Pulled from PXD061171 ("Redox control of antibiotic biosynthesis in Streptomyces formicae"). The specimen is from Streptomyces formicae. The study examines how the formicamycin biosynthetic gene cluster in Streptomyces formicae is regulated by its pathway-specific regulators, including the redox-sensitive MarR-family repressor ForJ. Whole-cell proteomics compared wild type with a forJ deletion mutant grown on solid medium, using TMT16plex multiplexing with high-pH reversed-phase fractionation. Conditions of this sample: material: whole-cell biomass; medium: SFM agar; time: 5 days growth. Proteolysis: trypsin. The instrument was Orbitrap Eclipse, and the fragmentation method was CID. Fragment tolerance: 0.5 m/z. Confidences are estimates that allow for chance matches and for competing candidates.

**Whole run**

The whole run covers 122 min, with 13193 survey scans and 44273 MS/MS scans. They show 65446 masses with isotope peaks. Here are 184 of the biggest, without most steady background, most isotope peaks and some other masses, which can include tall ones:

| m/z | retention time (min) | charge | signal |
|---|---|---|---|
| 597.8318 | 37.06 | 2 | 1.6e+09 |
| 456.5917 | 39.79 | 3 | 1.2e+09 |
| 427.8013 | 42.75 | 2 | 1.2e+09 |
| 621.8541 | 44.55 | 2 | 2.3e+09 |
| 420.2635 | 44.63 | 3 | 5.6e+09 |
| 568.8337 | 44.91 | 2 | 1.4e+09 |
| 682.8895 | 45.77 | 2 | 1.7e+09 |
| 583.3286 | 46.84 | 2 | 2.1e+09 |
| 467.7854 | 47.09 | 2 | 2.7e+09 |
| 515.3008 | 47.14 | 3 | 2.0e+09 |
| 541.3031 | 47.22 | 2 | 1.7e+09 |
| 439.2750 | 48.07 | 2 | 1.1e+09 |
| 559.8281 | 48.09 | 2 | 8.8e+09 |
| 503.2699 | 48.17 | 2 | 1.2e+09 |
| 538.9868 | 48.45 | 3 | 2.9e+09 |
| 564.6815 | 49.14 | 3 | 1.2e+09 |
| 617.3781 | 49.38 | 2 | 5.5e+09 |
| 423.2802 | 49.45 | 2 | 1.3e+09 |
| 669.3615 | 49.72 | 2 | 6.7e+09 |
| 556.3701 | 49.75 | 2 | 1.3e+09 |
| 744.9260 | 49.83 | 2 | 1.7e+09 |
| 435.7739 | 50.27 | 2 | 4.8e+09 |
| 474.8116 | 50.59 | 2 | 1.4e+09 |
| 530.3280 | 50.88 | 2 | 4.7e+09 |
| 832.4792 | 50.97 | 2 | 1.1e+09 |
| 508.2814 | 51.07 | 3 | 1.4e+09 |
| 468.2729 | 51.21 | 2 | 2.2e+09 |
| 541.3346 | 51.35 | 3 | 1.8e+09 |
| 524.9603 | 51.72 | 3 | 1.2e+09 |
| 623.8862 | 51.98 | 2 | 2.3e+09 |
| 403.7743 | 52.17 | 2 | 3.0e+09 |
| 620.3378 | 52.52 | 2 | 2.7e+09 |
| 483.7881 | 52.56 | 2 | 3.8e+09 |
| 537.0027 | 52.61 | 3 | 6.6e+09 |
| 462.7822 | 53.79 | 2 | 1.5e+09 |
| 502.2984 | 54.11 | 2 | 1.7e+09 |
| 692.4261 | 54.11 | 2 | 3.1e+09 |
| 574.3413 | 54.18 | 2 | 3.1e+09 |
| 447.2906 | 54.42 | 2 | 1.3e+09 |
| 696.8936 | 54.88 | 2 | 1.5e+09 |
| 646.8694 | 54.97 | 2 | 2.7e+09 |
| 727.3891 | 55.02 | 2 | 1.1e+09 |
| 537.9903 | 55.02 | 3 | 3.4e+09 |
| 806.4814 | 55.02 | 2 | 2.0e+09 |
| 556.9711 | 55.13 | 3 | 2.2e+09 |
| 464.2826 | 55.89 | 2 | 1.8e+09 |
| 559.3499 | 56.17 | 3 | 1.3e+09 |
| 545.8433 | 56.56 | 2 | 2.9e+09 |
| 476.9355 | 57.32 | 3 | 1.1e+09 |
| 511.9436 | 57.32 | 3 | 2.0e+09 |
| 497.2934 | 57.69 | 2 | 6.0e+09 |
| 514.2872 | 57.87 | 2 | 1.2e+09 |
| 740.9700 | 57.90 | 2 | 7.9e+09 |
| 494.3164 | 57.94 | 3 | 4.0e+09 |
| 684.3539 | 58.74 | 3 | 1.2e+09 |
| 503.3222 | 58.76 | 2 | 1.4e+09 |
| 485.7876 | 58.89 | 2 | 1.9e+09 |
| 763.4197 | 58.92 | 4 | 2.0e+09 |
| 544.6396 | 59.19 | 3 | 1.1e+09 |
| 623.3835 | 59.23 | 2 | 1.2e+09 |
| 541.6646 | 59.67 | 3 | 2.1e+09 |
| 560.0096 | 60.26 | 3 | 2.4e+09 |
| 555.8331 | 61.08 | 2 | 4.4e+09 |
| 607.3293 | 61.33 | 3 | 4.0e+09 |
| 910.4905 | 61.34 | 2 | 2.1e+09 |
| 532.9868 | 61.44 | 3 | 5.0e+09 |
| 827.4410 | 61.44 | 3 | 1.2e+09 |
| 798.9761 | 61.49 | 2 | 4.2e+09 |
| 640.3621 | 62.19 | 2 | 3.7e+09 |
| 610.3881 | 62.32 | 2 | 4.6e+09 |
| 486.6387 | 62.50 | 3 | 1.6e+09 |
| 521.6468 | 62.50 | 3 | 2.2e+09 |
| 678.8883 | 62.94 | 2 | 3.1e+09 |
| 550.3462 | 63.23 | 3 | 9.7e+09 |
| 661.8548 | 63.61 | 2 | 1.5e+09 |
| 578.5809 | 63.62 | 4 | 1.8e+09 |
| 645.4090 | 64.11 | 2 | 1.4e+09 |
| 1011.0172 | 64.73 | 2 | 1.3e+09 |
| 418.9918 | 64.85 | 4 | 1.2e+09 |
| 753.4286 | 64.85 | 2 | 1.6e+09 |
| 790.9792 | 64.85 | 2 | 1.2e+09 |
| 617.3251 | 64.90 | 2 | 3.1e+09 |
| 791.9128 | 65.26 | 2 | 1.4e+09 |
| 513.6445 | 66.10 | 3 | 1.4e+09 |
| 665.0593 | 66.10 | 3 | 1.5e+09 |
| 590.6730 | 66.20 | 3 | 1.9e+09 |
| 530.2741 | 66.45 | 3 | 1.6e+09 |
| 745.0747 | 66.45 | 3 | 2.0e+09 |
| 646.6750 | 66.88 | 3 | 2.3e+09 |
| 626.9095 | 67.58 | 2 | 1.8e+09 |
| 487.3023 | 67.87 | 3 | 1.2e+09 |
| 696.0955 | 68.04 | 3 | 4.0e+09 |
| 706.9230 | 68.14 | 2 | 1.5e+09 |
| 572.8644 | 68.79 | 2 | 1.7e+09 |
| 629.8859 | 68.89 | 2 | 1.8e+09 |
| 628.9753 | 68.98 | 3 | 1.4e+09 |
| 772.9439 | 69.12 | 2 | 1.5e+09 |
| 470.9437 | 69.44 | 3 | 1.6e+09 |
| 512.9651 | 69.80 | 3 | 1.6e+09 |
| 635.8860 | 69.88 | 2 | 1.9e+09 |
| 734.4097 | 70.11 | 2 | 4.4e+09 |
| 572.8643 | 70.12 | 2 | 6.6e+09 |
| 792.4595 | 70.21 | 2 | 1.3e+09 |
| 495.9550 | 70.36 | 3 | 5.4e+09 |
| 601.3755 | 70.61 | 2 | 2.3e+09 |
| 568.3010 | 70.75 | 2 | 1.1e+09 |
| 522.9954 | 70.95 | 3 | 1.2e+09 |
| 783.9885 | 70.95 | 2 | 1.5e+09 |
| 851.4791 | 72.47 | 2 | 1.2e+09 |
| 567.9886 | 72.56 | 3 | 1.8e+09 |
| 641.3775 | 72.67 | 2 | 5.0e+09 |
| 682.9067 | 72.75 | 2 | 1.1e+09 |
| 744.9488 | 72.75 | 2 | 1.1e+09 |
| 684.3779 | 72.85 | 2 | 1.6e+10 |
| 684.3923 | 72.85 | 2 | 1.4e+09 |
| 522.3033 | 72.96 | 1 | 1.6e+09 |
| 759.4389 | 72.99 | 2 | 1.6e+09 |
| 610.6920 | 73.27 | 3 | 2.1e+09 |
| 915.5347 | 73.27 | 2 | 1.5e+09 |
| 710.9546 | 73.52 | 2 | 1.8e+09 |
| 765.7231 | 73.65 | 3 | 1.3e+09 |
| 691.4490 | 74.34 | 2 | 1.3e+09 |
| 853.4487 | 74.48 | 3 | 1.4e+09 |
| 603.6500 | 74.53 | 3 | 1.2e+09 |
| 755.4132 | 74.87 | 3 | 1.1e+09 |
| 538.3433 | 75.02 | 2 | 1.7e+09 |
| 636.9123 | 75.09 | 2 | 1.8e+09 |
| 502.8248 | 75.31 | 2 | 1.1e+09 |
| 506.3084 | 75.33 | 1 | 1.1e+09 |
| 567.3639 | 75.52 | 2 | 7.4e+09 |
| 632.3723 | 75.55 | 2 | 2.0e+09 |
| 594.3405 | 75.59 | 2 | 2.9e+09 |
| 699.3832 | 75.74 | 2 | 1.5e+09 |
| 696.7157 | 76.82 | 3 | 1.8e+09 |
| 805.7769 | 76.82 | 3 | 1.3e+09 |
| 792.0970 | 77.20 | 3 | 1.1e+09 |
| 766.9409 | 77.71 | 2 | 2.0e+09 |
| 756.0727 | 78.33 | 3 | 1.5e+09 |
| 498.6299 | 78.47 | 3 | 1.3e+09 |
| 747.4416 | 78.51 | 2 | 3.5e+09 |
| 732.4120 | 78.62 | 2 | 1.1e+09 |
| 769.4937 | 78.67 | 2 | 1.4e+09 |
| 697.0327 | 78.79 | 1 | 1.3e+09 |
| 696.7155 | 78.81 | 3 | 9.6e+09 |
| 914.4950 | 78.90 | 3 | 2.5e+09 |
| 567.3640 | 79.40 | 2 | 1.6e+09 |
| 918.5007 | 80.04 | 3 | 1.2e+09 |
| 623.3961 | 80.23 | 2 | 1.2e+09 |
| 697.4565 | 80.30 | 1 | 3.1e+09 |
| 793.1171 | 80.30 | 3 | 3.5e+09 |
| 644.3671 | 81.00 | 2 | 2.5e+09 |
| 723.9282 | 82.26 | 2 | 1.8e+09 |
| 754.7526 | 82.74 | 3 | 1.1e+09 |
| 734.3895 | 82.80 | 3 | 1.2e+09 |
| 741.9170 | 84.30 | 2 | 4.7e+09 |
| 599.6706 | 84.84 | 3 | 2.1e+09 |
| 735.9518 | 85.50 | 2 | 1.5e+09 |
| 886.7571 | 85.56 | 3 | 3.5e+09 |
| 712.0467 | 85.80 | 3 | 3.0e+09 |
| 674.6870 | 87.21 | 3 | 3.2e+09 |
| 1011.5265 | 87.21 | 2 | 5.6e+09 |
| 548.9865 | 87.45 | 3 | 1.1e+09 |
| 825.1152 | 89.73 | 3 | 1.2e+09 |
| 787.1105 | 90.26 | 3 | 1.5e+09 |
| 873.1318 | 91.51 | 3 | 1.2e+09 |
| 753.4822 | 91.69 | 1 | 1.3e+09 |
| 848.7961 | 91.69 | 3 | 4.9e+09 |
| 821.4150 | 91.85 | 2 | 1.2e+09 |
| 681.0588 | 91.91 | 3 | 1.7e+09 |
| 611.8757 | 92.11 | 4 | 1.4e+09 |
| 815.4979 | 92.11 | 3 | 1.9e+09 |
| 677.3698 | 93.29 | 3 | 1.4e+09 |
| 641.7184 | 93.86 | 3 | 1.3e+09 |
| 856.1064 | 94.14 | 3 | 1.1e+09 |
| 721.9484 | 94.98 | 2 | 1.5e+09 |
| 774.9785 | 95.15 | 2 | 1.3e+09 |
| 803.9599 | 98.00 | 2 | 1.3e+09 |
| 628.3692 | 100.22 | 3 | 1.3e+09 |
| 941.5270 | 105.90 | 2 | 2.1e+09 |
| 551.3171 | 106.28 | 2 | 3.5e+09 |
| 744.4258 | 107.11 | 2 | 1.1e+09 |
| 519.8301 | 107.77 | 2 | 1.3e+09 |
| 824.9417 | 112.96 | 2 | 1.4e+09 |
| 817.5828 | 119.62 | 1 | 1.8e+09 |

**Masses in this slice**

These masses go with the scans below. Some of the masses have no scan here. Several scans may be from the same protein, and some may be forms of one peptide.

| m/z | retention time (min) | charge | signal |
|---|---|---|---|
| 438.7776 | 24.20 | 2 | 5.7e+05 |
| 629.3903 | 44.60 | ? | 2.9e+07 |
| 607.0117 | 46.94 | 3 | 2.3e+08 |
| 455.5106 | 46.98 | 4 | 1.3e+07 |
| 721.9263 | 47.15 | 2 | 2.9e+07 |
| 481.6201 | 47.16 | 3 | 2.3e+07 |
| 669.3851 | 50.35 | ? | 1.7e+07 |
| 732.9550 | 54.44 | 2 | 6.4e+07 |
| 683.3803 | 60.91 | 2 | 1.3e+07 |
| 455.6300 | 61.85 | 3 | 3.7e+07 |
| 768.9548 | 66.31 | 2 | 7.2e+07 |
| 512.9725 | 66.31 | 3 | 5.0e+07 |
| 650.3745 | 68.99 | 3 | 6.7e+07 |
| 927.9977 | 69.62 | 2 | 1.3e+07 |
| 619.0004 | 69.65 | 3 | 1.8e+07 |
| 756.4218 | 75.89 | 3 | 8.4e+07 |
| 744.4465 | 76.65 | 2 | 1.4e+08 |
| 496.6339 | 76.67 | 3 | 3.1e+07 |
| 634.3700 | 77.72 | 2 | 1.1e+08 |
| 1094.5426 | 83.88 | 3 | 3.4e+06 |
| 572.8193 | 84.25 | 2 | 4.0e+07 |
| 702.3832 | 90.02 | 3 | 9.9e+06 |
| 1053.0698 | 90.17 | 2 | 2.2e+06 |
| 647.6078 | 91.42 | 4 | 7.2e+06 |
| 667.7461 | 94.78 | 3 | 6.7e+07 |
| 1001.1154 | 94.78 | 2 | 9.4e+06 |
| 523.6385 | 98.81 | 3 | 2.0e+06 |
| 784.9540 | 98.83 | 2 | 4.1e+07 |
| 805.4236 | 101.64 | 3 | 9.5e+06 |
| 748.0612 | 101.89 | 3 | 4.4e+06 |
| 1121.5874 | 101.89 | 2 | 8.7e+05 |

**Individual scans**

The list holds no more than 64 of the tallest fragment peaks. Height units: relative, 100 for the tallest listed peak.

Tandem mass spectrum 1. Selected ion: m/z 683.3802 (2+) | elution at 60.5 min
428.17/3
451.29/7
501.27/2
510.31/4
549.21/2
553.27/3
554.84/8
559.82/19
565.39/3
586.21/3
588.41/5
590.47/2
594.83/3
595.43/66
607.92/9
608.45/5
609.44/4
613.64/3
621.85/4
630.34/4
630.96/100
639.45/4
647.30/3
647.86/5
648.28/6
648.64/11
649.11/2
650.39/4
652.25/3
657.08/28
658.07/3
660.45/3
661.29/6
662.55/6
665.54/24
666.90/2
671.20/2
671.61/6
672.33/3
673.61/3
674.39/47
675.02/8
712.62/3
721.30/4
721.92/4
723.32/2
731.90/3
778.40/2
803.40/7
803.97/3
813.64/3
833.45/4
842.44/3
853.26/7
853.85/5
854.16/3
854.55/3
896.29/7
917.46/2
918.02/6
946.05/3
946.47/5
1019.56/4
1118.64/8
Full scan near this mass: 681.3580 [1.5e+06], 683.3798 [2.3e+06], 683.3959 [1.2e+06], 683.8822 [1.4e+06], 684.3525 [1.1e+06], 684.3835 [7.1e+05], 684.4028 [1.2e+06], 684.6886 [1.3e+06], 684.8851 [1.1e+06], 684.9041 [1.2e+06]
Interpretation: (tmtpro)-VIASTGADVAAS
Confidence in the match: 0.85
Peak annotations:
778.40  y9
588.41  b3
833.45  b6
1019.56  b8
1118.64  b9
674.39  p-H2O++

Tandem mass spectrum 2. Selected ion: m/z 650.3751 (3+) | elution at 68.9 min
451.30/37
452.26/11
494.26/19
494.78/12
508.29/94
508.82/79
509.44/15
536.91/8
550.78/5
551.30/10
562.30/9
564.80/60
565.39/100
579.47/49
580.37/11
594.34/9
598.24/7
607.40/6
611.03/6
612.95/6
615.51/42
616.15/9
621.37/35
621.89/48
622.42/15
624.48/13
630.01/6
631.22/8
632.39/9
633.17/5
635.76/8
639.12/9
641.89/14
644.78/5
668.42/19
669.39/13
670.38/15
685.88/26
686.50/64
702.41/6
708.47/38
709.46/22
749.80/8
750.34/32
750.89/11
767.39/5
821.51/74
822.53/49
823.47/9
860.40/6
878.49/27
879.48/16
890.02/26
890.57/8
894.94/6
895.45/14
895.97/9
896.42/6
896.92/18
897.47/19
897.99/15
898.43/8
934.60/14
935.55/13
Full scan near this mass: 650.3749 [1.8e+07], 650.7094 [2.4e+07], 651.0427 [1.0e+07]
Interpretation: (tmtpro)-TAGWSAHILEQK(tmtpro)
Confidence in the match: 0.99
Peak annotations:
451.30  y1
579.47  y2
708.47  y3
821.51  y4
934.60  y5
615.51  y8++
878.49  b6
508.29  b7++
564.80  b8++
621.37  b9++
685.88  b10++
750.34  b11++
702.41  b4-H2O
452.26  y1 13C
580.37  y2 13C
709.46  y3 13C
822.53  y4 13C
879.48  b6 13C

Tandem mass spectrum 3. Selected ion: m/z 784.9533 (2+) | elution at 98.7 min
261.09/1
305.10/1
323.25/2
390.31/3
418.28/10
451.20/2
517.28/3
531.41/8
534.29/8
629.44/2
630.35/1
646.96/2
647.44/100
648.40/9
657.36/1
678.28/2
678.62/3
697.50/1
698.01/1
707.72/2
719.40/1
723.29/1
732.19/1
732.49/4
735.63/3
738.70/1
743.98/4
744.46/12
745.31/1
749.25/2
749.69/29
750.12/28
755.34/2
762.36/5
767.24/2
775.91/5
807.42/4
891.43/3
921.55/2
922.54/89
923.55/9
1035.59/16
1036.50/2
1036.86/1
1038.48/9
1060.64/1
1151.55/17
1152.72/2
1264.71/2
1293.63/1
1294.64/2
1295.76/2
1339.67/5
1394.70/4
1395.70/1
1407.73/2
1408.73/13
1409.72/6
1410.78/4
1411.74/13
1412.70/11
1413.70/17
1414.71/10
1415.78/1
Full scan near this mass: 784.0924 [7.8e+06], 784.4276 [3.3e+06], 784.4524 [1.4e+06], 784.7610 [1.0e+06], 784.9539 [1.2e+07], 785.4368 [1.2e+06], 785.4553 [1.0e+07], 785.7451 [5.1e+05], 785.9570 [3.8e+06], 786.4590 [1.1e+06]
Interpretation: (tmtpro)-LLFEDLPYVR
Confidence in the match: 0.99
Peak annotations:
534.29  y4
647.44  y5
762.36  y6
891.43  y7
1038.48  y8
1151.55  y9
418.28  b1
531.41  b2
678.62  b3
807.42  b4
922.54  b5
1035.59  b6
1295.76  b8
1394.70  b9
517.28  y4-NH3
744.46  y6-H2O
390.31  a1
775.91  p-H2O++
648.40  y5 13C
923.55  b5 13C
1036.50  b6 13C
1152.72  y9 13C
1395.70  b9 13C

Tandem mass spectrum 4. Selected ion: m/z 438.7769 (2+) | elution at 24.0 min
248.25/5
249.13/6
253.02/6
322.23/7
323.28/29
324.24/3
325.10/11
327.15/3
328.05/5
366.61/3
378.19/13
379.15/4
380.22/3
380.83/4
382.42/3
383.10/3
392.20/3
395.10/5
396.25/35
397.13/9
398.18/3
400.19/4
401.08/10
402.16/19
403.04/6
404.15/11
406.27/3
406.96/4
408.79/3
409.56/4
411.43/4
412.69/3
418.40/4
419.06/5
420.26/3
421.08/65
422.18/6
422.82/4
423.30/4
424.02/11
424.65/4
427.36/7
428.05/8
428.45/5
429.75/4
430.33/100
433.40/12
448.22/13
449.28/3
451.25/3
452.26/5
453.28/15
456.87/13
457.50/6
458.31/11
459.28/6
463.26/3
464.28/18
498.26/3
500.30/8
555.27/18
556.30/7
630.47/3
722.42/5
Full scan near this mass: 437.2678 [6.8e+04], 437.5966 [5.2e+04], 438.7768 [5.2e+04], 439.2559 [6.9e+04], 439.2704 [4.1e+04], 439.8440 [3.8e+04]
Interpretation: no reliable match

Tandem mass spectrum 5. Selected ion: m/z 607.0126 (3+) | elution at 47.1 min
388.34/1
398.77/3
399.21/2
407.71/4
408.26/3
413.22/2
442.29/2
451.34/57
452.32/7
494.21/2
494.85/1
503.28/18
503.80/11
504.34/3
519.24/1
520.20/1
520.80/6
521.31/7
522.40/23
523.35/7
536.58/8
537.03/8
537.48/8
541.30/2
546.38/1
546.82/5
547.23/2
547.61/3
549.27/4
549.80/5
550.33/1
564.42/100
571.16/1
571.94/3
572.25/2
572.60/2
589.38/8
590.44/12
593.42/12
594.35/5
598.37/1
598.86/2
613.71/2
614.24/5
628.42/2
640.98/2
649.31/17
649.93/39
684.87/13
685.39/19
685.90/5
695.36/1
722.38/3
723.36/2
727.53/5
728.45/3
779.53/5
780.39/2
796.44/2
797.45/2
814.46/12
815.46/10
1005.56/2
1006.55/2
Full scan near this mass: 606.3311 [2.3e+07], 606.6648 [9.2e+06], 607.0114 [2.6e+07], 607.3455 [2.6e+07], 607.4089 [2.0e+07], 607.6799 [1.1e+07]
Interpretation: (tmtpro)-HVSVSPEGEAAK(tmtpro)
Confidence in the match: 0.99
Peak annotations:
451.34  y1
522.40  y2
593.42  y3
722.38  y4
779.53  y5
1005.56  y7
503.28  y7++
546.82  y8++
442.29  b1
541.30  b2
727.53  b4
814.46  b5
407.71  b5++
520.80  b7++
549.27  b8++
649.31  b10++
684.87  b11++
796.44  b5-H2O
452.32  y1 13C
594.35  y3 13C
780.39  y5 13C
797.45  b5-H2O 13C

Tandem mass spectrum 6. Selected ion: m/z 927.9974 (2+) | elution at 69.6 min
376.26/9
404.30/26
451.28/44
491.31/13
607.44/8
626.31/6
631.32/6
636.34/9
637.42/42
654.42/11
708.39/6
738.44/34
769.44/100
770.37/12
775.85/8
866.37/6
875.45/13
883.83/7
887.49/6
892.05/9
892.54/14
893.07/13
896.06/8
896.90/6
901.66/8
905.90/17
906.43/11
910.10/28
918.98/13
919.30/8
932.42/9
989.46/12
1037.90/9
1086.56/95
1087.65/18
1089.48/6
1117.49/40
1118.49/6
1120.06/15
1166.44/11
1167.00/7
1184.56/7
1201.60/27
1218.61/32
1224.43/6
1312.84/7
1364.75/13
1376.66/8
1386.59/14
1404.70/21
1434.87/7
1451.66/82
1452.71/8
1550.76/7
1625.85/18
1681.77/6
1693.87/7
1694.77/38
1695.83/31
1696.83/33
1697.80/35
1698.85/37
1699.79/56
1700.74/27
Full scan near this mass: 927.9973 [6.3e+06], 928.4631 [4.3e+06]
Interpretation: (tmtpro)-VSYDYGQTWK(tmtpro)
Confidence in the match: 0.99
Peak annotations:
451.28  y1
637.42  y2
738.44  y3
866.37  y4
1086.56  y6
1201.60  y7
1364.75  y8
1451.66  y9
404.30  b1
491.31  b2
654.42  b3
769.44  b4
932.42  b5
989.46  b6
1117.49  b7
1218.61  b8
1404.70  b9
906.43  y5-NH3
1184.56  y7-NH3
636.34  b3-H2O
1386.59  b9-H2O
376.26  a1
626.31  a3
1089.48  a7
1376.66  a9
918.98  p-H2O++
770.37  b4 13C
1087.65  y6 13C
1118.49  b7 13C
1452.71  y9 13C

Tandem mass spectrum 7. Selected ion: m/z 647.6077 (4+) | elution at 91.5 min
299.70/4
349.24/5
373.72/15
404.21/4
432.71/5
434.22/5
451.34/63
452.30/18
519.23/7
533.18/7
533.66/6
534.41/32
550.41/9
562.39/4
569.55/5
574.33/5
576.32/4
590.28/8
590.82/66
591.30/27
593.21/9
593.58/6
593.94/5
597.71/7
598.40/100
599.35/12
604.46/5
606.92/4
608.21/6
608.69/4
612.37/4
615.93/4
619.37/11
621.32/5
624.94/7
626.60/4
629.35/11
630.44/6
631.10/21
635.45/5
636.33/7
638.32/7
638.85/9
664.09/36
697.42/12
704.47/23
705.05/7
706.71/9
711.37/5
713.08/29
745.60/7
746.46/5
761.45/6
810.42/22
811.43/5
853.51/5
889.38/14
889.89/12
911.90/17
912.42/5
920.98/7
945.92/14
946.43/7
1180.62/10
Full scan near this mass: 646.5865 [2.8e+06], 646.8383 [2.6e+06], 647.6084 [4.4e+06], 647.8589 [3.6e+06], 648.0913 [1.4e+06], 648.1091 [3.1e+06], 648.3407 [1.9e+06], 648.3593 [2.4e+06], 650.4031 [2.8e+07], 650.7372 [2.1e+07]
Interpretation: (tmtpro)-FPVSM(ox)GQLPENADALVFK(tmtpro)
Confidence in the match: 0.99
Peak annotations:
451.34  y1
598.40  y2
299.70  y2++
697.42  y3
349.24  y3++
810.42  y4
704.47  y10++
853.51  y13++
1180.62  b8
590.82  b8++
889.38  b14++
945.92  b15++
534.41  y7++ or b7++
599.35  y2 13C
811.43  y4 13C

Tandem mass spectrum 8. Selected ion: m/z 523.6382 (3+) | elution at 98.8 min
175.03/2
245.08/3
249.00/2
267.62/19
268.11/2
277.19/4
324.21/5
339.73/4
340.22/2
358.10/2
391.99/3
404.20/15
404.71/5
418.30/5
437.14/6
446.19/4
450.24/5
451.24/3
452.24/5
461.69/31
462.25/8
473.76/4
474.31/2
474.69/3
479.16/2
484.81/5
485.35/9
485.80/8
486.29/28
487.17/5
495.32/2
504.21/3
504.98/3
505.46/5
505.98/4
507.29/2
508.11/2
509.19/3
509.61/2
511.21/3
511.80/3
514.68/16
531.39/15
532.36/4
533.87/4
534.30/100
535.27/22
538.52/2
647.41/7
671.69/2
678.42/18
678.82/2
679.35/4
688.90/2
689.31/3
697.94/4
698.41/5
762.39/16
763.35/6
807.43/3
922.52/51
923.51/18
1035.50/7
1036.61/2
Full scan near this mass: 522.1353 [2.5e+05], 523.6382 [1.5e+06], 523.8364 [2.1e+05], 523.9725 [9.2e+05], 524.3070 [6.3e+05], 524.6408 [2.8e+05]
The same neutral mass as scan 3, in a different charge state and at about the same time. The peaks in common include that scan's b1, b2, b3, b4, b5, y4, y5 and y6.
Interpretation: (tmtpro)-LLFEDLPYVR
Confidence in the match: 0.99
Peak annotations:
175.03  y1
534.30  y4
267.62  y4++
647.41  y5
324.21  y5++
762.39  y6
446.19  y7++
418.30  b1
531.39  b2
678.42  b3
807.43  b4
404.20  b4++
922.52  b5
461.69  b5++
697.94  b9++
688.90  b9-H2O++
532.36  b2 13C
535.27  y4 13C
763.35  y6 13C
923.51  b5 13C

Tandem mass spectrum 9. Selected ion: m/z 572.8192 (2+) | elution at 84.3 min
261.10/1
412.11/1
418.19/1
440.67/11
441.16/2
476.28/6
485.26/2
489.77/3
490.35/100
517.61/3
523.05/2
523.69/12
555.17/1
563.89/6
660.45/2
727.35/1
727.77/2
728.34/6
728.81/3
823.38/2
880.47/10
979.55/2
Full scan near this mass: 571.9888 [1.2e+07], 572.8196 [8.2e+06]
Interpretation: (tmtpro)-IGGQYGVF
Confidence in the match: 0.90
Peak annotations:
660.45  b4
880.47  b6
979.55  b7
563.89  p-H2O++

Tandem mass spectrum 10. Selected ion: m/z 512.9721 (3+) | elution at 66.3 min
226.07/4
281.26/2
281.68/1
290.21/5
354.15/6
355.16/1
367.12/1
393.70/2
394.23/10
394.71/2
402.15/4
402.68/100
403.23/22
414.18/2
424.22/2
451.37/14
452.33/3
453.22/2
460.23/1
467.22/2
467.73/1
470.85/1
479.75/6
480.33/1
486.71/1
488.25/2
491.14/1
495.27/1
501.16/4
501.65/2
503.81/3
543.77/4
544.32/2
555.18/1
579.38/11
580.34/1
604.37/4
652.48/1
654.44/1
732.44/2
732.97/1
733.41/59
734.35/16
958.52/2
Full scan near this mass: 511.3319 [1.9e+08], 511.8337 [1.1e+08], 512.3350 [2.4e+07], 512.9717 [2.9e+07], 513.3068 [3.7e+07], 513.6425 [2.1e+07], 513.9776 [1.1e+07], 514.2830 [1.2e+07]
Interpretation: (tmtpro)-WIEPQQK(tmtpro)
Confidence in the match: 0.99
Peak annotations:
451.37  y1
226.07  y1++
579.38  y2
290.21  y2++
354.15  y3++
402.68  y4++
467.22  y5++
604.37  b2
733.41  b3
958.52  b5
479.75  b5++
543.77  b6++
394.23  y4-NH3++ or y4-H2O++
452.33  y1 13C
580.34  y2 13C
734.35  b3 13C

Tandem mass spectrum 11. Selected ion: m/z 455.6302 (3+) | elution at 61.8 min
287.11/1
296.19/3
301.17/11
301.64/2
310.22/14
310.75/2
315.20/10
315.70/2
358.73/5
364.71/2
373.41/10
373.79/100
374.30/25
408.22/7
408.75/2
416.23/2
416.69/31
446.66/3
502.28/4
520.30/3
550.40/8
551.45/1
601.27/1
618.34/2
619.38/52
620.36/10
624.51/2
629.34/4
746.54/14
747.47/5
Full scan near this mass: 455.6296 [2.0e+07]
Interpretation: (tmtpro)-QSVPVK(tmtpro)V
Confidence in the match: 0.98
Peak annotations:
550.40  y2
746.54  y4
373.79  y4++
520.30  b2
619.38  b3
310.22  b3++
358.73  b4++
408.22  b5++
502.28  b2-H2O
551.45  y2 13C
620.36  b3 13C
747.47  y4 13C

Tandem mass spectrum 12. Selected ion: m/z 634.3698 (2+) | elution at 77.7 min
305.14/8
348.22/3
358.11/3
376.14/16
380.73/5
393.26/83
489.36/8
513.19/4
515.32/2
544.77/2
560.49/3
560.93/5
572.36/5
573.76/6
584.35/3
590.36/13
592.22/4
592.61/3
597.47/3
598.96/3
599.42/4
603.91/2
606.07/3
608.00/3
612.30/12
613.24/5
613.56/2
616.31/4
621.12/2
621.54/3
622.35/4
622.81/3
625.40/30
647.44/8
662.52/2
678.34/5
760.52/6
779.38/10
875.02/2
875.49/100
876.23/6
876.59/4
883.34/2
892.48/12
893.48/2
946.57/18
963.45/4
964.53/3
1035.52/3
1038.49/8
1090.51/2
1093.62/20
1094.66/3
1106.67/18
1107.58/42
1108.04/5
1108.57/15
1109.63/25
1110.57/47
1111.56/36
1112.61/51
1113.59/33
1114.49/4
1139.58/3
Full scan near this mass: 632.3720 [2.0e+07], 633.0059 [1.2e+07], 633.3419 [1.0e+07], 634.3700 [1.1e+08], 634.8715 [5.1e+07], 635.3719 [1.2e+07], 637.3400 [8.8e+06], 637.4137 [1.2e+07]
Interpretation: (tmtpro)-ALTGLDAFR
Confidence in the match: 0.99
Peak annotations:
393.26  y3
678.34  y6
779.38  y7
892.48  y8
489.36  b2
590.36  b3
647.44  b4
760.52  b5
875.49  b6
946.57  b7
1093.62  b8
305.14  y2-NH3
572.36  b3-H2O
348.22  a1
376.14  b1 or y3-NH3
625.40  p-H2O++
893.48  y8 13C
1094.66  b8 13C

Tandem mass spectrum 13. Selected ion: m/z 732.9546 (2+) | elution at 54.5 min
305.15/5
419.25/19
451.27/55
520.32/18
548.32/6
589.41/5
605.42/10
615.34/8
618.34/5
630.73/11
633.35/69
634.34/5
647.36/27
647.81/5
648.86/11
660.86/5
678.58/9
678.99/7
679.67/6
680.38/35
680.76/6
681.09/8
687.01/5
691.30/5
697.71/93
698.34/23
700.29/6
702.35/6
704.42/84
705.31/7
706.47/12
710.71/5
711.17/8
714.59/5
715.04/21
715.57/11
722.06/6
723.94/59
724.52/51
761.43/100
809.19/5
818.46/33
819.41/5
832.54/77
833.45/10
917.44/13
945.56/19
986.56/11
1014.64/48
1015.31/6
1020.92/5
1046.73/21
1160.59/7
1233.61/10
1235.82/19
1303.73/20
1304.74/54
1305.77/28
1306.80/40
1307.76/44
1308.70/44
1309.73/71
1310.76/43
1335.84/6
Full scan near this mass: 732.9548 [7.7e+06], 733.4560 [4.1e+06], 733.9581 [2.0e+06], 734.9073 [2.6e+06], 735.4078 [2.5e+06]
Interpretation: (tmtpro)-NTIAGGPVK(tmtpro)
Confidence in the match: 0.99
Peak annotations:
451.27  y1
647.36  y3
704.42  y4
761.43  y5
832.54  y6
945.56  y7
1046.73  y8
419.25  b1
520.32  b2
633.35  b3
818.46  b6
1014.64  b8
615.34  b3-H2O
605.42  a3
986.56  a8
723.94  p-H2O++
634.34  b3 13C
705.31  y4 13C
819.41  b6 13C
833.45  y6 13C

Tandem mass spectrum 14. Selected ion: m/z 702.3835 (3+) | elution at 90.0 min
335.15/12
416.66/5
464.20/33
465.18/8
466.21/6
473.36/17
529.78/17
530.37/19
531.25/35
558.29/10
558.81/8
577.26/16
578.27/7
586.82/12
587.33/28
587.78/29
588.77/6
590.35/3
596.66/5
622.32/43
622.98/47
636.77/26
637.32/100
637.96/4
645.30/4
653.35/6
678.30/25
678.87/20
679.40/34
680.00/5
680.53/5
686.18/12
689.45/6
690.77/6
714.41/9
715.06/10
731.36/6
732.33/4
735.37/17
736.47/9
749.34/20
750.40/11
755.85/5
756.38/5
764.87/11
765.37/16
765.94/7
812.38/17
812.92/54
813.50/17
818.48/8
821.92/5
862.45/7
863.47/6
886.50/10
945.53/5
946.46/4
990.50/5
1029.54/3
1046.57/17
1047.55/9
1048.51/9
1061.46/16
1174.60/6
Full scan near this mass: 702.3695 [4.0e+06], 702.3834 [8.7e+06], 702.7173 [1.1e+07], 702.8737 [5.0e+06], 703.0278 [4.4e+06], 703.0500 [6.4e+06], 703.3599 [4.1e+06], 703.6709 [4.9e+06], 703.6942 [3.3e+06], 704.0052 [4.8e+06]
Interpretation: (tmtpro)-GSASGAPLIGGALATLEC(cam)R
Confidence in the match: 0.99
Peak annotations:
335.15  y2
464.20  y3
577.26  y4
678.30  y5
749.34  y6
862.45  y7
990.50  y9
637.32  y12++
686.18  y13++
735.37  b6
945.53  b8
473.36  b8++
529.78  b9++
558.29  b10++
587.33  b11++
622.32  b12++
678.87  b13++
714.41  b14++
765.37  b15++
886.50  b17++
731.36  y6-H2O
1029.54  y10-H2O
812.92  b16-H2O++
465.18  y3 13C
578.27  y4 13C
736.47  b6 13C
750.40  y6 13C
946.46  b8 13C

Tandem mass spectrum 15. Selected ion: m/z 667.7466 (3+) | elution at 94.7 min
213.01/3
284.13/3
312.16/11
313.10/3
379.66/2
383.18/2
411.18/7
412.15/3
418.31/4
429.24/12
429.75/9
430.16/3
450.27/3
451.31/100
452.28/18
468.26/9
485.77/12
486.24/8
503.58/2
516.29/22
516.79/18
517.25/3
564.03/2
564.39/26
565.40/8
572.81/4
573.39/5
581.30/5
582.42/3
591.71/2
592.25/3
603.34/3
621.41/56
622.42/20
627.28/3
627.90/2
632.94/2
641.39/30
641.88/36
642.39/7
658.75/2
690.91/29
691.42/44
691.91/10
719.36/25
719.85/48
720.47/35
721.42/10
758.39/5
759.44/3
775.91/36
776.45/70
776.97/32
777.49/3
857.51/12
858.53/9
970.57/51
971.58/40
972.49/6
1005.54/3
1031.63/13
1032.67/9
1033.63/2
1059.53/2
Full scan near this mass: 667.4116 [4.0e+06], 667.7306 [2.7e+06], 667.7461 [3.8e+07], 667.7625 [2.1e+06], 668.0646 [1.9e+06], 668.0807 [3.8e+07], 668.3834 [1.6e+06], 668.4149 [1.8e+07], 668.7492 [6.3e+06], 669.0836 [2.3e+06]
Interpretation: (tmtpro)-LPGDAVLPDVVGLK(tmtpro)
Confidence in the match: 0.99
Peak annotations:
451.31  y1
564.39  y2
621.41  y3
720.47  y4
468.26  y6++
1031.63  y7
516.29  y7++
572.81  y8++
418.31  b1
758.39  b5
857.51  b6
429.24  b6++
970.57  b7
485.77  b7++
641.39  b10++
690.91  b11++
719.85  b12++
776.45  b13++
603.34  y3-H2O
452.28  y1 13C
565.40  y2 13C
721.42  y4 13C
759.44  b5 13C
971.58  b7 13C
1032.67  y7 13C

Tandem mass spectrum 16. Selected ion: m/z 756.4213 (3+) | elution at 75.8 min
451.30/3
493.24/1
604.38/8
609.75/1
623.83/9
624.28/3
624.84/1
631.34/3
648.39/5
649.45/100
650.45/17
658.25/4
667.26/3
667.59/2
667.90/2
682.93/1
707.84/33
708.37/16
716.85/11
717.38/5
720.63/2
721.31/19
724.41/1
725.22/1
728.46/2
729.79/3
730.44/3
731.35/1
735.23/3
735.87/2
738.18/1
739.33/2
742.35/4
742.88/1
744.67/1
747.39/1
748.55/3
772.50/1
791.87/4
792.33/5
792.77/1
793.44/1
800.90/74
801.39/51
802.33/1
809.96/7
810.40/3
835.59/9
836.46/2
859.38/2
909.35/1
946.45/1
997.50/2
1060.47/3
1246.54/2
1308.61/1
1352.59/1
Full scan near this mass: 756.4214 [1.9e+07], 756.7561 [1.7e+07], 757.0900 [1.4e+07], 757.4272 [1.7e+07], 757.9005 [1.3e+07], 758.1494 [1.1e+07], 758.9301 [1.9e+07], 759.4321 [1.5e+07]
Interpretation: (tmtpro)-GELPASSGGWSVSVPTK(tmtpro)
Confidence in the match: 0.99
Peak annotations:
451.30  y1
649.45  y3
835.59  y5
1060.47  b9
623.83  b10++
667.59  b11++
716.85  b12++
809.96  b14++
631.34  y3-H2O
730.44  y4-H2O
707.84  b12-H2O++
800.90  b14-H2O++
650.45  y3 13C
731.35  y4-H2O 13C
836.46  y5 13C

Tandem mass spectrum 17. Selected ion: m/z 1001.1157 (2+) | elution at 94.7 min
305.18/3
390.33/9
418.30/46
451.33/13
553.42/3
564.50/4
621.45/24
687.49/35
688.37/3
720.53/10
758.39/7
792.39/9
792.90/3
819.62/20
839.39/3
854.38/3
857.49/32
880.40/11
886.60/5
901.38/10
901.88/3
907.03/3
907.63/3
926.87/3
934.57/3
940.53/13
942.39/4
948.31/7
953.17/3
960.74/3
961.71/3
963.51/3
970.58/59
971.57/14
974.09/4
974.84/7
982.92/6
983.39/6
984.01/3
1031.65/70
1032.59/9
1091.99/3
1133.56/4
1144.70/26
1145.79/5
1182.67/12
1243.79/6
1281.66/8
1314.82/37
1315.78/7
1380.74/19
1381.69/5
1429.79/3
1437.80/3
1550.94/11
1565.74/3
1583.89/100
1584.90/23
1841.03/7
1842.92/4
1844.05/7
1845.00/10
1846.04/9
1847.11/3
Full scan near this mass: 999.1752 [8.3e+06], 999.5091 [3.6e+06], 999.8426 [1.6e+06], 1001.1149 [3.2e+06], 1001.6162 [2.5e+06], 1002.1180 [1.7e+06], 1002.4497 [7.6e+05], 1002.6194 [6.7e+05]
The same neutral mass as scan 15, at another charge and at about the same time. Shared peaks include scan 15's b5, b6, b7, y1, y2, y3, y4 and y7.
Interpretation: (tmtpro)-LPGDAVLPDVVGLK(tmtpro)
Confidence in the match: 0.99
Peak annotations:
451.33  y1
564.50  y2
621.45  y3
720.53  y4
819.62  y5
934.57  y6
1031.65  y7
1144.70  y8
1243.79  y9
1314.82  y10
1429.79  y11
1583.89  y13
792.39  y13++
418.30  b1
687.49  b4
758.39  b5
857.49  b6
970.58  b7
1182.67  b9
1281.66  b10
1380.74  b11
1437.80  b12
1550.94  b13
839.39  b6-H2O
390.33  a1
688.37  b4 13C
971.57  b7 13C
1032.59  y7 13C
1145.79  y8 13C
1315.78  y10 13C
1381.69  b11 13C
1584.90  y13 13C

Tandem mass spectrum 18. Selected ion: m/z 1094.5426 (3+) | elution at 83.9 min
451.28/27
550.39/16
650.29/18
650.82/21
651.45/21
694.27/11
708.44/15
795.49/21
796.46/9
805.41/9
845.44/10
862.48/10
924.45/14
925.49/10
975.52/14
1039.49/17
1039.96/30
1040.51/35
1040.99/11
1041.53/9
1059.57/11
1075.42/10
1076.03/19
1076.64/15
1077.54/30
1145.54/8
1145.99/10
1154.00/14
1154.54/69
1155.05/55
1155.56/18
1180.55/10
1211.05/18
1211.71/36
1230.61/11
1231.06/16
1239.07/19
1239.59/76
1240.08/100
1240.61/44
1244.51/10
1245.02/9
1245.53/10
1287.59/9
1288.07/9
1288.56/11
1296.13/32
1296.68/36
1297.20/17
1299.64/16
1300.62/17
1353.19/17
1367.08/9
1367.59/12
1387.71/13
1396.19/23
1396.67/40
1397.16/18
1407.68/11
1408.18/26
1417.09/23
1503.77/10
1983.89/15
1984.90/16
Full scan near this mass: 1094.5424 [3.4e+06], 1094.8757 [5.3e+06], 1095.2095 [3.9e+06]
Interpretation: NYDVSLLGITGAGTDRDFSPYDESGTVK(tmtpro)
Confidence in the match: 0.99
Peak annotations:
451.28  y1
550.39  y2
651.45  y3
708.44  y4
795.49  y5
924.45  y6
1299.64  y9
650.29  y9++
1039.96  y16++
1075.42  y17++
1154.54  y19++
1211.05  y20++
1239.59  y21++
1296.13  y22++
1396.19  y24++
805.41  b7
862.48  b8
975.52  b9
1076.64  b10
1040.51  b20++
1288.07  b24++
1367.08  b26++
845.44  b8-NH3
1059.57  b10-NH3
1244.51  b23++ or b13-NH3
796.46  y5 13C
925.49  y6 13C

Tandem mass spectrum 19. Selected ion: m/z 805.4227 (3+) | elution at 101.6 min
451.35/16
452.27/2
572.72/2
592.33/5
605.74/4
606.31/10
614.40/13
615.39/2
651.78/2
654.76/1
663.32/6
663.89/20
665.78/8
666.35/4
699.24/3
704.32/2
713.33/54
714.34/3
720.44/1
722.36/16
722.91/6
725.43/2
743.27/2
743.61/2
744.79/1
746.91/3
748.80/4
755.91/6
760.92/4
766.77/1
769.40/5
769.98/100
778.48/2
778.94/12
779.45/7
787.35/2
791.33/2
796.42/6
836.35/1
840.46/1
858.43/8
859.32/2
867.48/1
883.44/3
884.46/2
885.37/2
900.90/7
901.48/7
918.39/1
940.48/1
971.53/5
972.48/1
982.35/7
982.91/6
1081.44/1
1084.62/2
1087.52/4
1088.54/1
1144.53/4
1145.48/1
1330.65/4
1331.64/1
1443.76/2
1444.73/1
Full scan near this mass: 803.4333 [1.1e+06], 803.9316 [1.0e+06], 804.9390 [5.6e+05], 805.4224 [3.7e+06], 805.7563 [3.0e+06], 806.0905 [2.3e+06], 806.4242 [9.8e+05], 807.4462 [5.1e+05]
Interpretation: (tmtpro)-TADAGYGFGWLLDEYK(tmtpro)
Confidence in the match: 0.99
Peak annotations:
451.35  y1
614.40  y2
858.43  y4
971.53  y5
1084.62  y6
592.33  b3
663.32  b4
883.44  b6
1087.52  b8
1144.53  b9
1330.65  b10
665.78  b10++
1443.76  b11
722.36  b11++
778.94  b12++
900.90  b14++
713.33  b11-H2O++
769.98  b12-H2O++
452.27  y1 13C
615.39  y2 13C
859.32  y4 13C
972.48  y5 13C
1088.54  b8 13C
1145.48  b9 13C
1331.64  b10 13C
1444.73  b11 13C

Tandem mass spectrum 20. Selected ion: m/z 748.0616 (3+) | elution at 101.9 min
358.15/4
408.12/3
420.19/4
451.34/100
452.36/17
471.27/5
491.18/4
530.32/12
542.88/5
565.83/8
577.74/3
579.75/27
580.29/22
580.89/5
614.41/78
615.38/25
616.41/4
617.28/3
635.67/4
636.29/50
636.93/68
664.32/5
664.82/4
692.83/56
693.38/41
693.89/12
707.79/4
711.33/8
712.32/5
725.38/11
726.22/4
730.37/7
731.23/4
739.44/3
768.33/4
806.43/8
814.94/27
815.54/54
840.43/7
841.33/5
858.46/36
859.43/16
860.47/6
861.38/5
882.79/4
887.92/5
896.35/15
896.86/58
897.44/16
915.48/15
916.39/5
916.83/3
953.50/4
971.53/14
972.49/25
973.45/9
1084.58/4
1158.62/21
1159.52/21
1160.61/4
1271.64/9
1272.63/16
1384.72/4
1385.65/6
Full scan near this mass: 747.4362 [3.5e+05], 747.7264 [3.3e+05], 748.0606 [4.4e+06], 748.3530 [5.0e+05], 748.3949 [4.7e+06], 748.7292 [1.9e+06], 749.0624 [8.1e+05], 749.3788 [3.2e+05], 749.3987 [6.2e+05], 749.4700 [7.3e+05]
Relative to scan 19, the neutral mass is about 172.08 Da lighter. Shared peaks include that scan's y1, y2, y4, y5 and y6. Shifted by that mass: that scan's b3 to 420.19 (b1 here), b4 to 491.18 (b2 here), b6 to 711.33 (b4 here), b8 to 915.48 (b6 here), b9 to 972.49 (b7 here).
Interpretation: (tmtpro)-DAGYGFGWLLDEYK(tmtpro)
Confidence in the match: 0.99
Peak annotations:
451.34  y1
614.41  y2
858.46  y4
971.53  y5
1084.58  y6
542.88  y6++
664.32  y8++
420.19  b1
491.18  b2
711.33  b4
768.33  b5
915.48  b6
972.49  b7
1158.62  b8
579.75  b8++
1271.64  b9
1384.72  b10
692.83  b10++
814.94  b12++
896.86  b13++
725.38  y3-H2O
840.43  y4-H2O
953.50  y5-H2O
530.32  b3-H2O
897.44  b6-H2O
636.29  b9++ or y7++
452.36  y1 13C
615.38  y2 13C
726.22  y3-H2O 13C
859.43  y4 13C
916.39  b6 13C
973.45  b7 13C

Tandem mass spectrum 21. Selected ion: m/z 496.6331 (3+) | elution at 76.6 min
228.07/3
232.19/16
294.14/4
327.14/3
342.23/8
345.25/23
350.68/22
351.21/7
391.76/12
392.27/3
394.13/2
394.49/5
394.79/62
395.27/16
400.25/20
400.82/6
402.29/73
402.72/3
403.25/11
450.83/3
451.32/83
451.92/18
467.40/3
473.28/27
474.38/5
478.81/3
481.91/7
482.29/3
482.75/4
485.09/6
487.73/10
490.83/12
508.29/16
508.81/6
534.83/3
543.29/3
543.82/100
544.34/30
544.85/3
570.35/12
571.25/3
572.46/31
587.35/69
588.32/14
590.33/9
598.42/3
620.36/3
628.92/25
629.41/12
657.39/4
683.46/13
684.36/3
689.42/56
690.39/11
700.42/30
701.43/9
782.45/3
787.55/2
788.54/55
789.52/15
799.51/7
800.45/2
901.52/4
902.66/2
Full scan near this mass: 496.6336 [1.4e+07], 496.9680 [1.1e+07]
Interpretation: (tmtpro)-IDGVVLNAGIGR
Confidence in the match: 0.99
Peak annotations:
232.19  y2
345.25  y3
402.29  y4
473.28  y5
587.35  y6
294.14  y6++
700.42  y7
350.68  y7++
799.51  y8
400.25  y8++
590.33  b3
689.42  b4
788.54  b5
394.79  b5++
901.52  b6
451.32  b6++
508.29  b7++
543.82  b8++
572.46  b9++
628.92  b10++
657.39  b11++
570.35  y6-NH3
782.45  y8-NH3
490.83  p-H2O+++
474.38  y5 13C
571.25  y6-NH3 13C
588.32  y6 13C
690.39  b4 13C
701.43  y7 13C
789.52  b5 13C
800.45  y8 13C
902.66  b6 13C

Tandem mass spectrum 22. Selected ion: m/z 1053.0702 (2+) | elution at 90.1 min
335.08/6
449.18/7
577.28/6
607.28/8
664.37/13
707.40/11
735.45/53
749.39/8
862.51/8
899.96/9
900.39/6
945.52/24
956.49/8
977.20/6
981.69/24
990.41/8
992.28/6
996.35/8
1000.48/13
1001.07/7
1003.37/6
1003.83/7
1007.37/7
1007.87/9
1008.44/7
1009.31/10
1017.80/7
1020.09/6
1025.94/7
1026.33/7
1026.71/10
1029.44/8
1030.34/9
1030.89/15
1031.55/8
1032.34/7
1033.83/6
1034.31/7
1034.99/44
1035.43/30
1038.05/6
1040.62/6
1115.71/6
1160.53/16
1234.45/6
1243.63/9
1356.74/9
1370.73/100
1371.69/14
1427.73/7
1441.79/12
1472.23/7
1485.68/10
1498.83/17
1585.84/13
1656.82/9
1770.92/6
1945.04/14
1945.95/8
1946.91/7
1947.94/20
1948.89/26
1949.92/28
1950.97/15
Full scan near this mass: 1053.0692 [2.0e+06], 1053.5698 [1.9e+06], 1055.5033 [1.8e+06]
The same neutral mass as scan 14, at another charge and at about the same time. Shared peaks include scan 14's b6, b8, y2, y4, y6, y7 and y9.
Interpretation: (tmtpro)-GSASGAPLIGGALATLEC(cam)R
Confidence in the match: 0.99
Peak annotations:
335.08  y2
577.28  y4
749.39  y6
862.51  y7
990.41  y9
1160.53  y11
1370.73  y13
1441.79  y14
1498.83  y15
1585.84  y16
1656.82  y17
449.18  b2
607.28  b4
664.37  b5
735.45  b6
945.52  b8
1115.71  b10
1243.63  b12
1356.74  b13
1427.73  b14
1770.92  b17
1029.44  y10-H2O
1040.62  b9-H2O
707.40  a6
1371.69  y13 13C

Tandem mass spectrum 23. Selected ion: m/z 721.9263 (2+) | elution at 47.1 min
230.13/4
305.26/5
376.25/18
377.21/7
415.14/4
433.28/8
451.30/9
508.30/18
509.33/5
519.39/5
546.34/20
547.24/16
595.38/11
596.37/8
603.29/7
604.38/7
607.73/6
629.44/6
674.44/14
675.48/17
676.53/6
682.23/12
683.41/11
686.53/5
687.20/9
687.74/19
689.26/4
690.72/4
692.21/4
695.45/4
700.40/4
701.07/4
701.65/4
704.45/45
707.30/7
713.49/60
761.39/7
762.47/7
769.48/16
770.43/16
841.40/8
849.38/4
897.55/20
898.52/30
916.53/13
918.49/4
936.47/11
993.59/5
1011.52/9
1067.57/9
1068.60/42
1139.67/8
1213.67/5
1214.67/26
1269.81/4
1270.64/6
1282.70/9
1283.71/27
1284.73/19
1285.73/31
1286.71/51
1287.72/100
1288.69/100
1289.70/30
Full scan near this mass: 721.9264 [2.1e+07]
Interpretation: (tmtpro)-AGLGASSSGK(tmtpro)
Confidence in the match: 0.99
Peak annotations:
451.30  y1
508.30  y2
595.38  y3
769.48  y5
897.55  y7
1067.57  y9
376.25  b1
433.28  b2
546.34  b3
603.29  b4
674.44  b5
761.39  b6
993.59  y8-NH3
415.14  b2-H2O
918.49  b8-NH3
509.33  y2 13C

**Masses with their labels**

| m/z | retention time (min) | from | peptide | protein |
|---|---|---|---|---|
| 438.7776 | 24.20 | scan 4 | unknown | - |
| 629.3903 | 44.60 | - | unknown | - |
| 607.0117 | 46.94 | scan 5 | (tmtpro)-HVSVSPEGEAAK(tmtpro) | Conserved membrane protein in copper uptake, YcnI (A0A291QBQ3) |
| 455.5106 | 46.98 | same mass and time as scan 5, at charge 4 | (tmtpro)-HVSVSPEGEAAK(tmtpro) | Conserved membrane protein in copper uptake, YcnI (A0A291QBQ3) |
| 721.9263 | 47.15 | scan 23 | (tmtpro)-AGLGASSSGK(tmtpro) | Peptidase S8/S53 domain-containing protein (A0A291QEW0) |
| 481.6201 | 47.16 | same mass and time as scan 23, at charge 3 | (tmtpro)-AGLGASSSGK(tmtpro) | Peptidase S8/S53 domain-containing protein (A0A291QEW0) |
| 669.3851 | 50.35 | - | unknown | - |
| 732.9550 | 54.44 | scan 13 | (tmtpro)-NTIAGGPVK(tmtpro) | Peptidase S8/S53 domain-containing protein (A0A291QEW0) |
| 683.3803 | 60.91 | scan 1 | (tmtpro)-VIASTGADVAAS | Putative citrate synthase 2 (A0A291QAD6) |
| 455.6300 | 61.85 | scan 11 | (tmtpro)-QSVPVK(tmtpro)V | Peptidase S8/S53 domain-containing protein (A0A291QEW0) |
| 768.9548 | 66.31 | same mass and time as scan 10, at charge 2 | (tmtpro)-WIEPQQK(tmtpro) | Conserved membrane protein in copper uptake, YcnI (A0A291QBQ3) |
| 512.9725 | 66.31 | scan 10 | (tmtpro)-WIEPQQK(tmtpro) | Conserved membrane protein in copper uptake, YcnI (A0A291QBQ3) |
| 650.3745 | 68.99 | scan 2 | (tmtpro)-TAGWSAHILEQK(tmtpro) | Putative citrate synthase 2 (A0A291QAD6) |
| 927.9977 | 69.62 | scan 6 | (tmtpro)-VSYDYGQTWK(tmtpro) | Peptidase S8/S53 domain-containing protein (A0A291QEW0) |
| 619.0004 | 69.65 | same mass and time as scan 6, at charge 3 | (tmtpro)-VSYDYGQTWK(tmtpro) | Peptidase S8/S53 domain-containing protein (A0A291QEW0) |
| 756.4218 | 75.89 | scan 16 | (tmtpro)-GELPASSGGWSVSVPTK(tmtpro) | Peptidase S8/S53 domain-containing protein (A0A291QEW0) |
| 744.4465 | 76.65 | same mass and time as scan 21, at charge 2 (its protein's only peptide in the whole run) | (tmtpro)-IDGVVLNAGIGR | 3-oxoacyl-[acyl-carrier protein] reductase (A0A291Q2R5) (rests on one peptide) |
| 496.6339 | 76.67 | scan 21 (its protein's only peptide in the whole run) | (tmtpro)-IDGVVLNAGIGR | 3-oxoacyl-[acyl-carrier protein] reductase (A0A291Q2R5) (rests on one peptide) |
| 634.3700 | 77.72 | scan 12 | (tmtpro)-ALTGLDAFR | Glutaryl-CoA dehydrogenase (A0A291Q586) |
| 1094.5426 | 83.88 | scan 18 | NYDVSLLGITGAGTDRDFSPYDESGTVK(tmtpro) | Peptidase S8/S53 domain-containing protein (A0A291QEW0) |
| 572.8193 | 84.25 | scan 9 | (tmtpro)-IGGQYGVF | Peptidase S8/S53 domain-containing protein (A0A291QEW0) |
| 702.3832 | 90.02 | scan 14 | (tmtpro)-GSASGAPLIGGALATLEC(cam)R | Nitrilotriacetate monooxygenase component B (A0A291QB63) |
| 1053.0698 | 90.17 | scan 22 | (tmtpro)-GSASGAPLIGGALATLEC(cam)R | Nitrilotriacetate monooxygenase component B (A0A291QB63) |
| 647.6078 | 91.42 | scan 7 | (tmtpro)-FPVSM(ox)GQLPENADALVFK(tmtpro) | Conserved membrane protein in copper uptake, YcnI (A0A291QBQ3) |
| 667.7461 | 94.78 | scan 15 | (tmtpro)-LPGDAVLPDVVGLK(tmtpro) | Glutaryl-CoA dehydrogenase (A0A291Q586) |
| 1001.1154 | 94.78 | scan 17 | (tmtpro)-LPGDAVLPDVVGLK(tmtpro) | Glutaryl-CoA dehydrogenase (A0A291Q586) |
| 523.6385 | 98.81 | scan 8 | (tmtpro)-LLFEDLPYVR | Nitrilotriacetate monooxygenase component B (A0A291QB63) |
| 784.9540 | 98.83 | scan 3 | (tmtpro)-LLFEDLPYVR | Nitrilotriacetate monooxygenase component B (A0A291QB63) |
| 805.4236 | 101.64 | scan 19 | (tmtpro)-TADAGYGFGWLLDEYK(tmtpro) | Peptidase S8/S53 domain-containing protein (A0A291QEW0) |
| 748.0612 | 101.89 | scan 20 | (tmtpro)-DAGYGFGWLLDEYK(tmtpro) | Peptidase S8/S53 domain-containing protein (A0A291QEW0) |
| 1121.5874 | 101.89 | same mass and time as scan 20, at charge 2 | (tmtpro)-DAGYGFGWLLDEYK(tmtpro) | Peptidase S8/S53 domain-containing protein (A0A291QEW0) |

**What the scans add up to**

- Scans 1 and 2: 2 peptides of Putative citrate synthase 2 (KY5_3574, A0A291QAD6). These scans cover residues 182-193 and 324-335 of its 366 residues.
- Scans 3, 8, 14 and 22: 2 peptides of Nitrilotriacetate monooxygenase component B (KY5_3685, A0A291QB63). These scans cover residues 103-131 of its 172 residues.
- Scans 5, 7 and 10: 3 peptides of Conserved membrane protein in copper uptake, YcnI (KY5_3980, A0A291QBQ3). These scans cover residues 28-39, 126-143 and 156-162 of its 240 residues.
- Scans 6, 9, 11, 13, 16, 18, 19, 20 and 23: 9 peptides of Peptidase S8/S53 domain-containing protein (KY5_5080, A0A291QEW0). These scans cover residues 638-665, 738-753, 786-794, 814-823, 831-847, 913-920, 1039-1045 and 1061-1070 of its 1115 residues.
- Scans 12, 15 and 17: 2 peptides of Glutaryl-CoA dehydrogenase (KY5_1637c, A0A291Q586). These scans cover residues 234-247 and 390-398 of its 398 residues.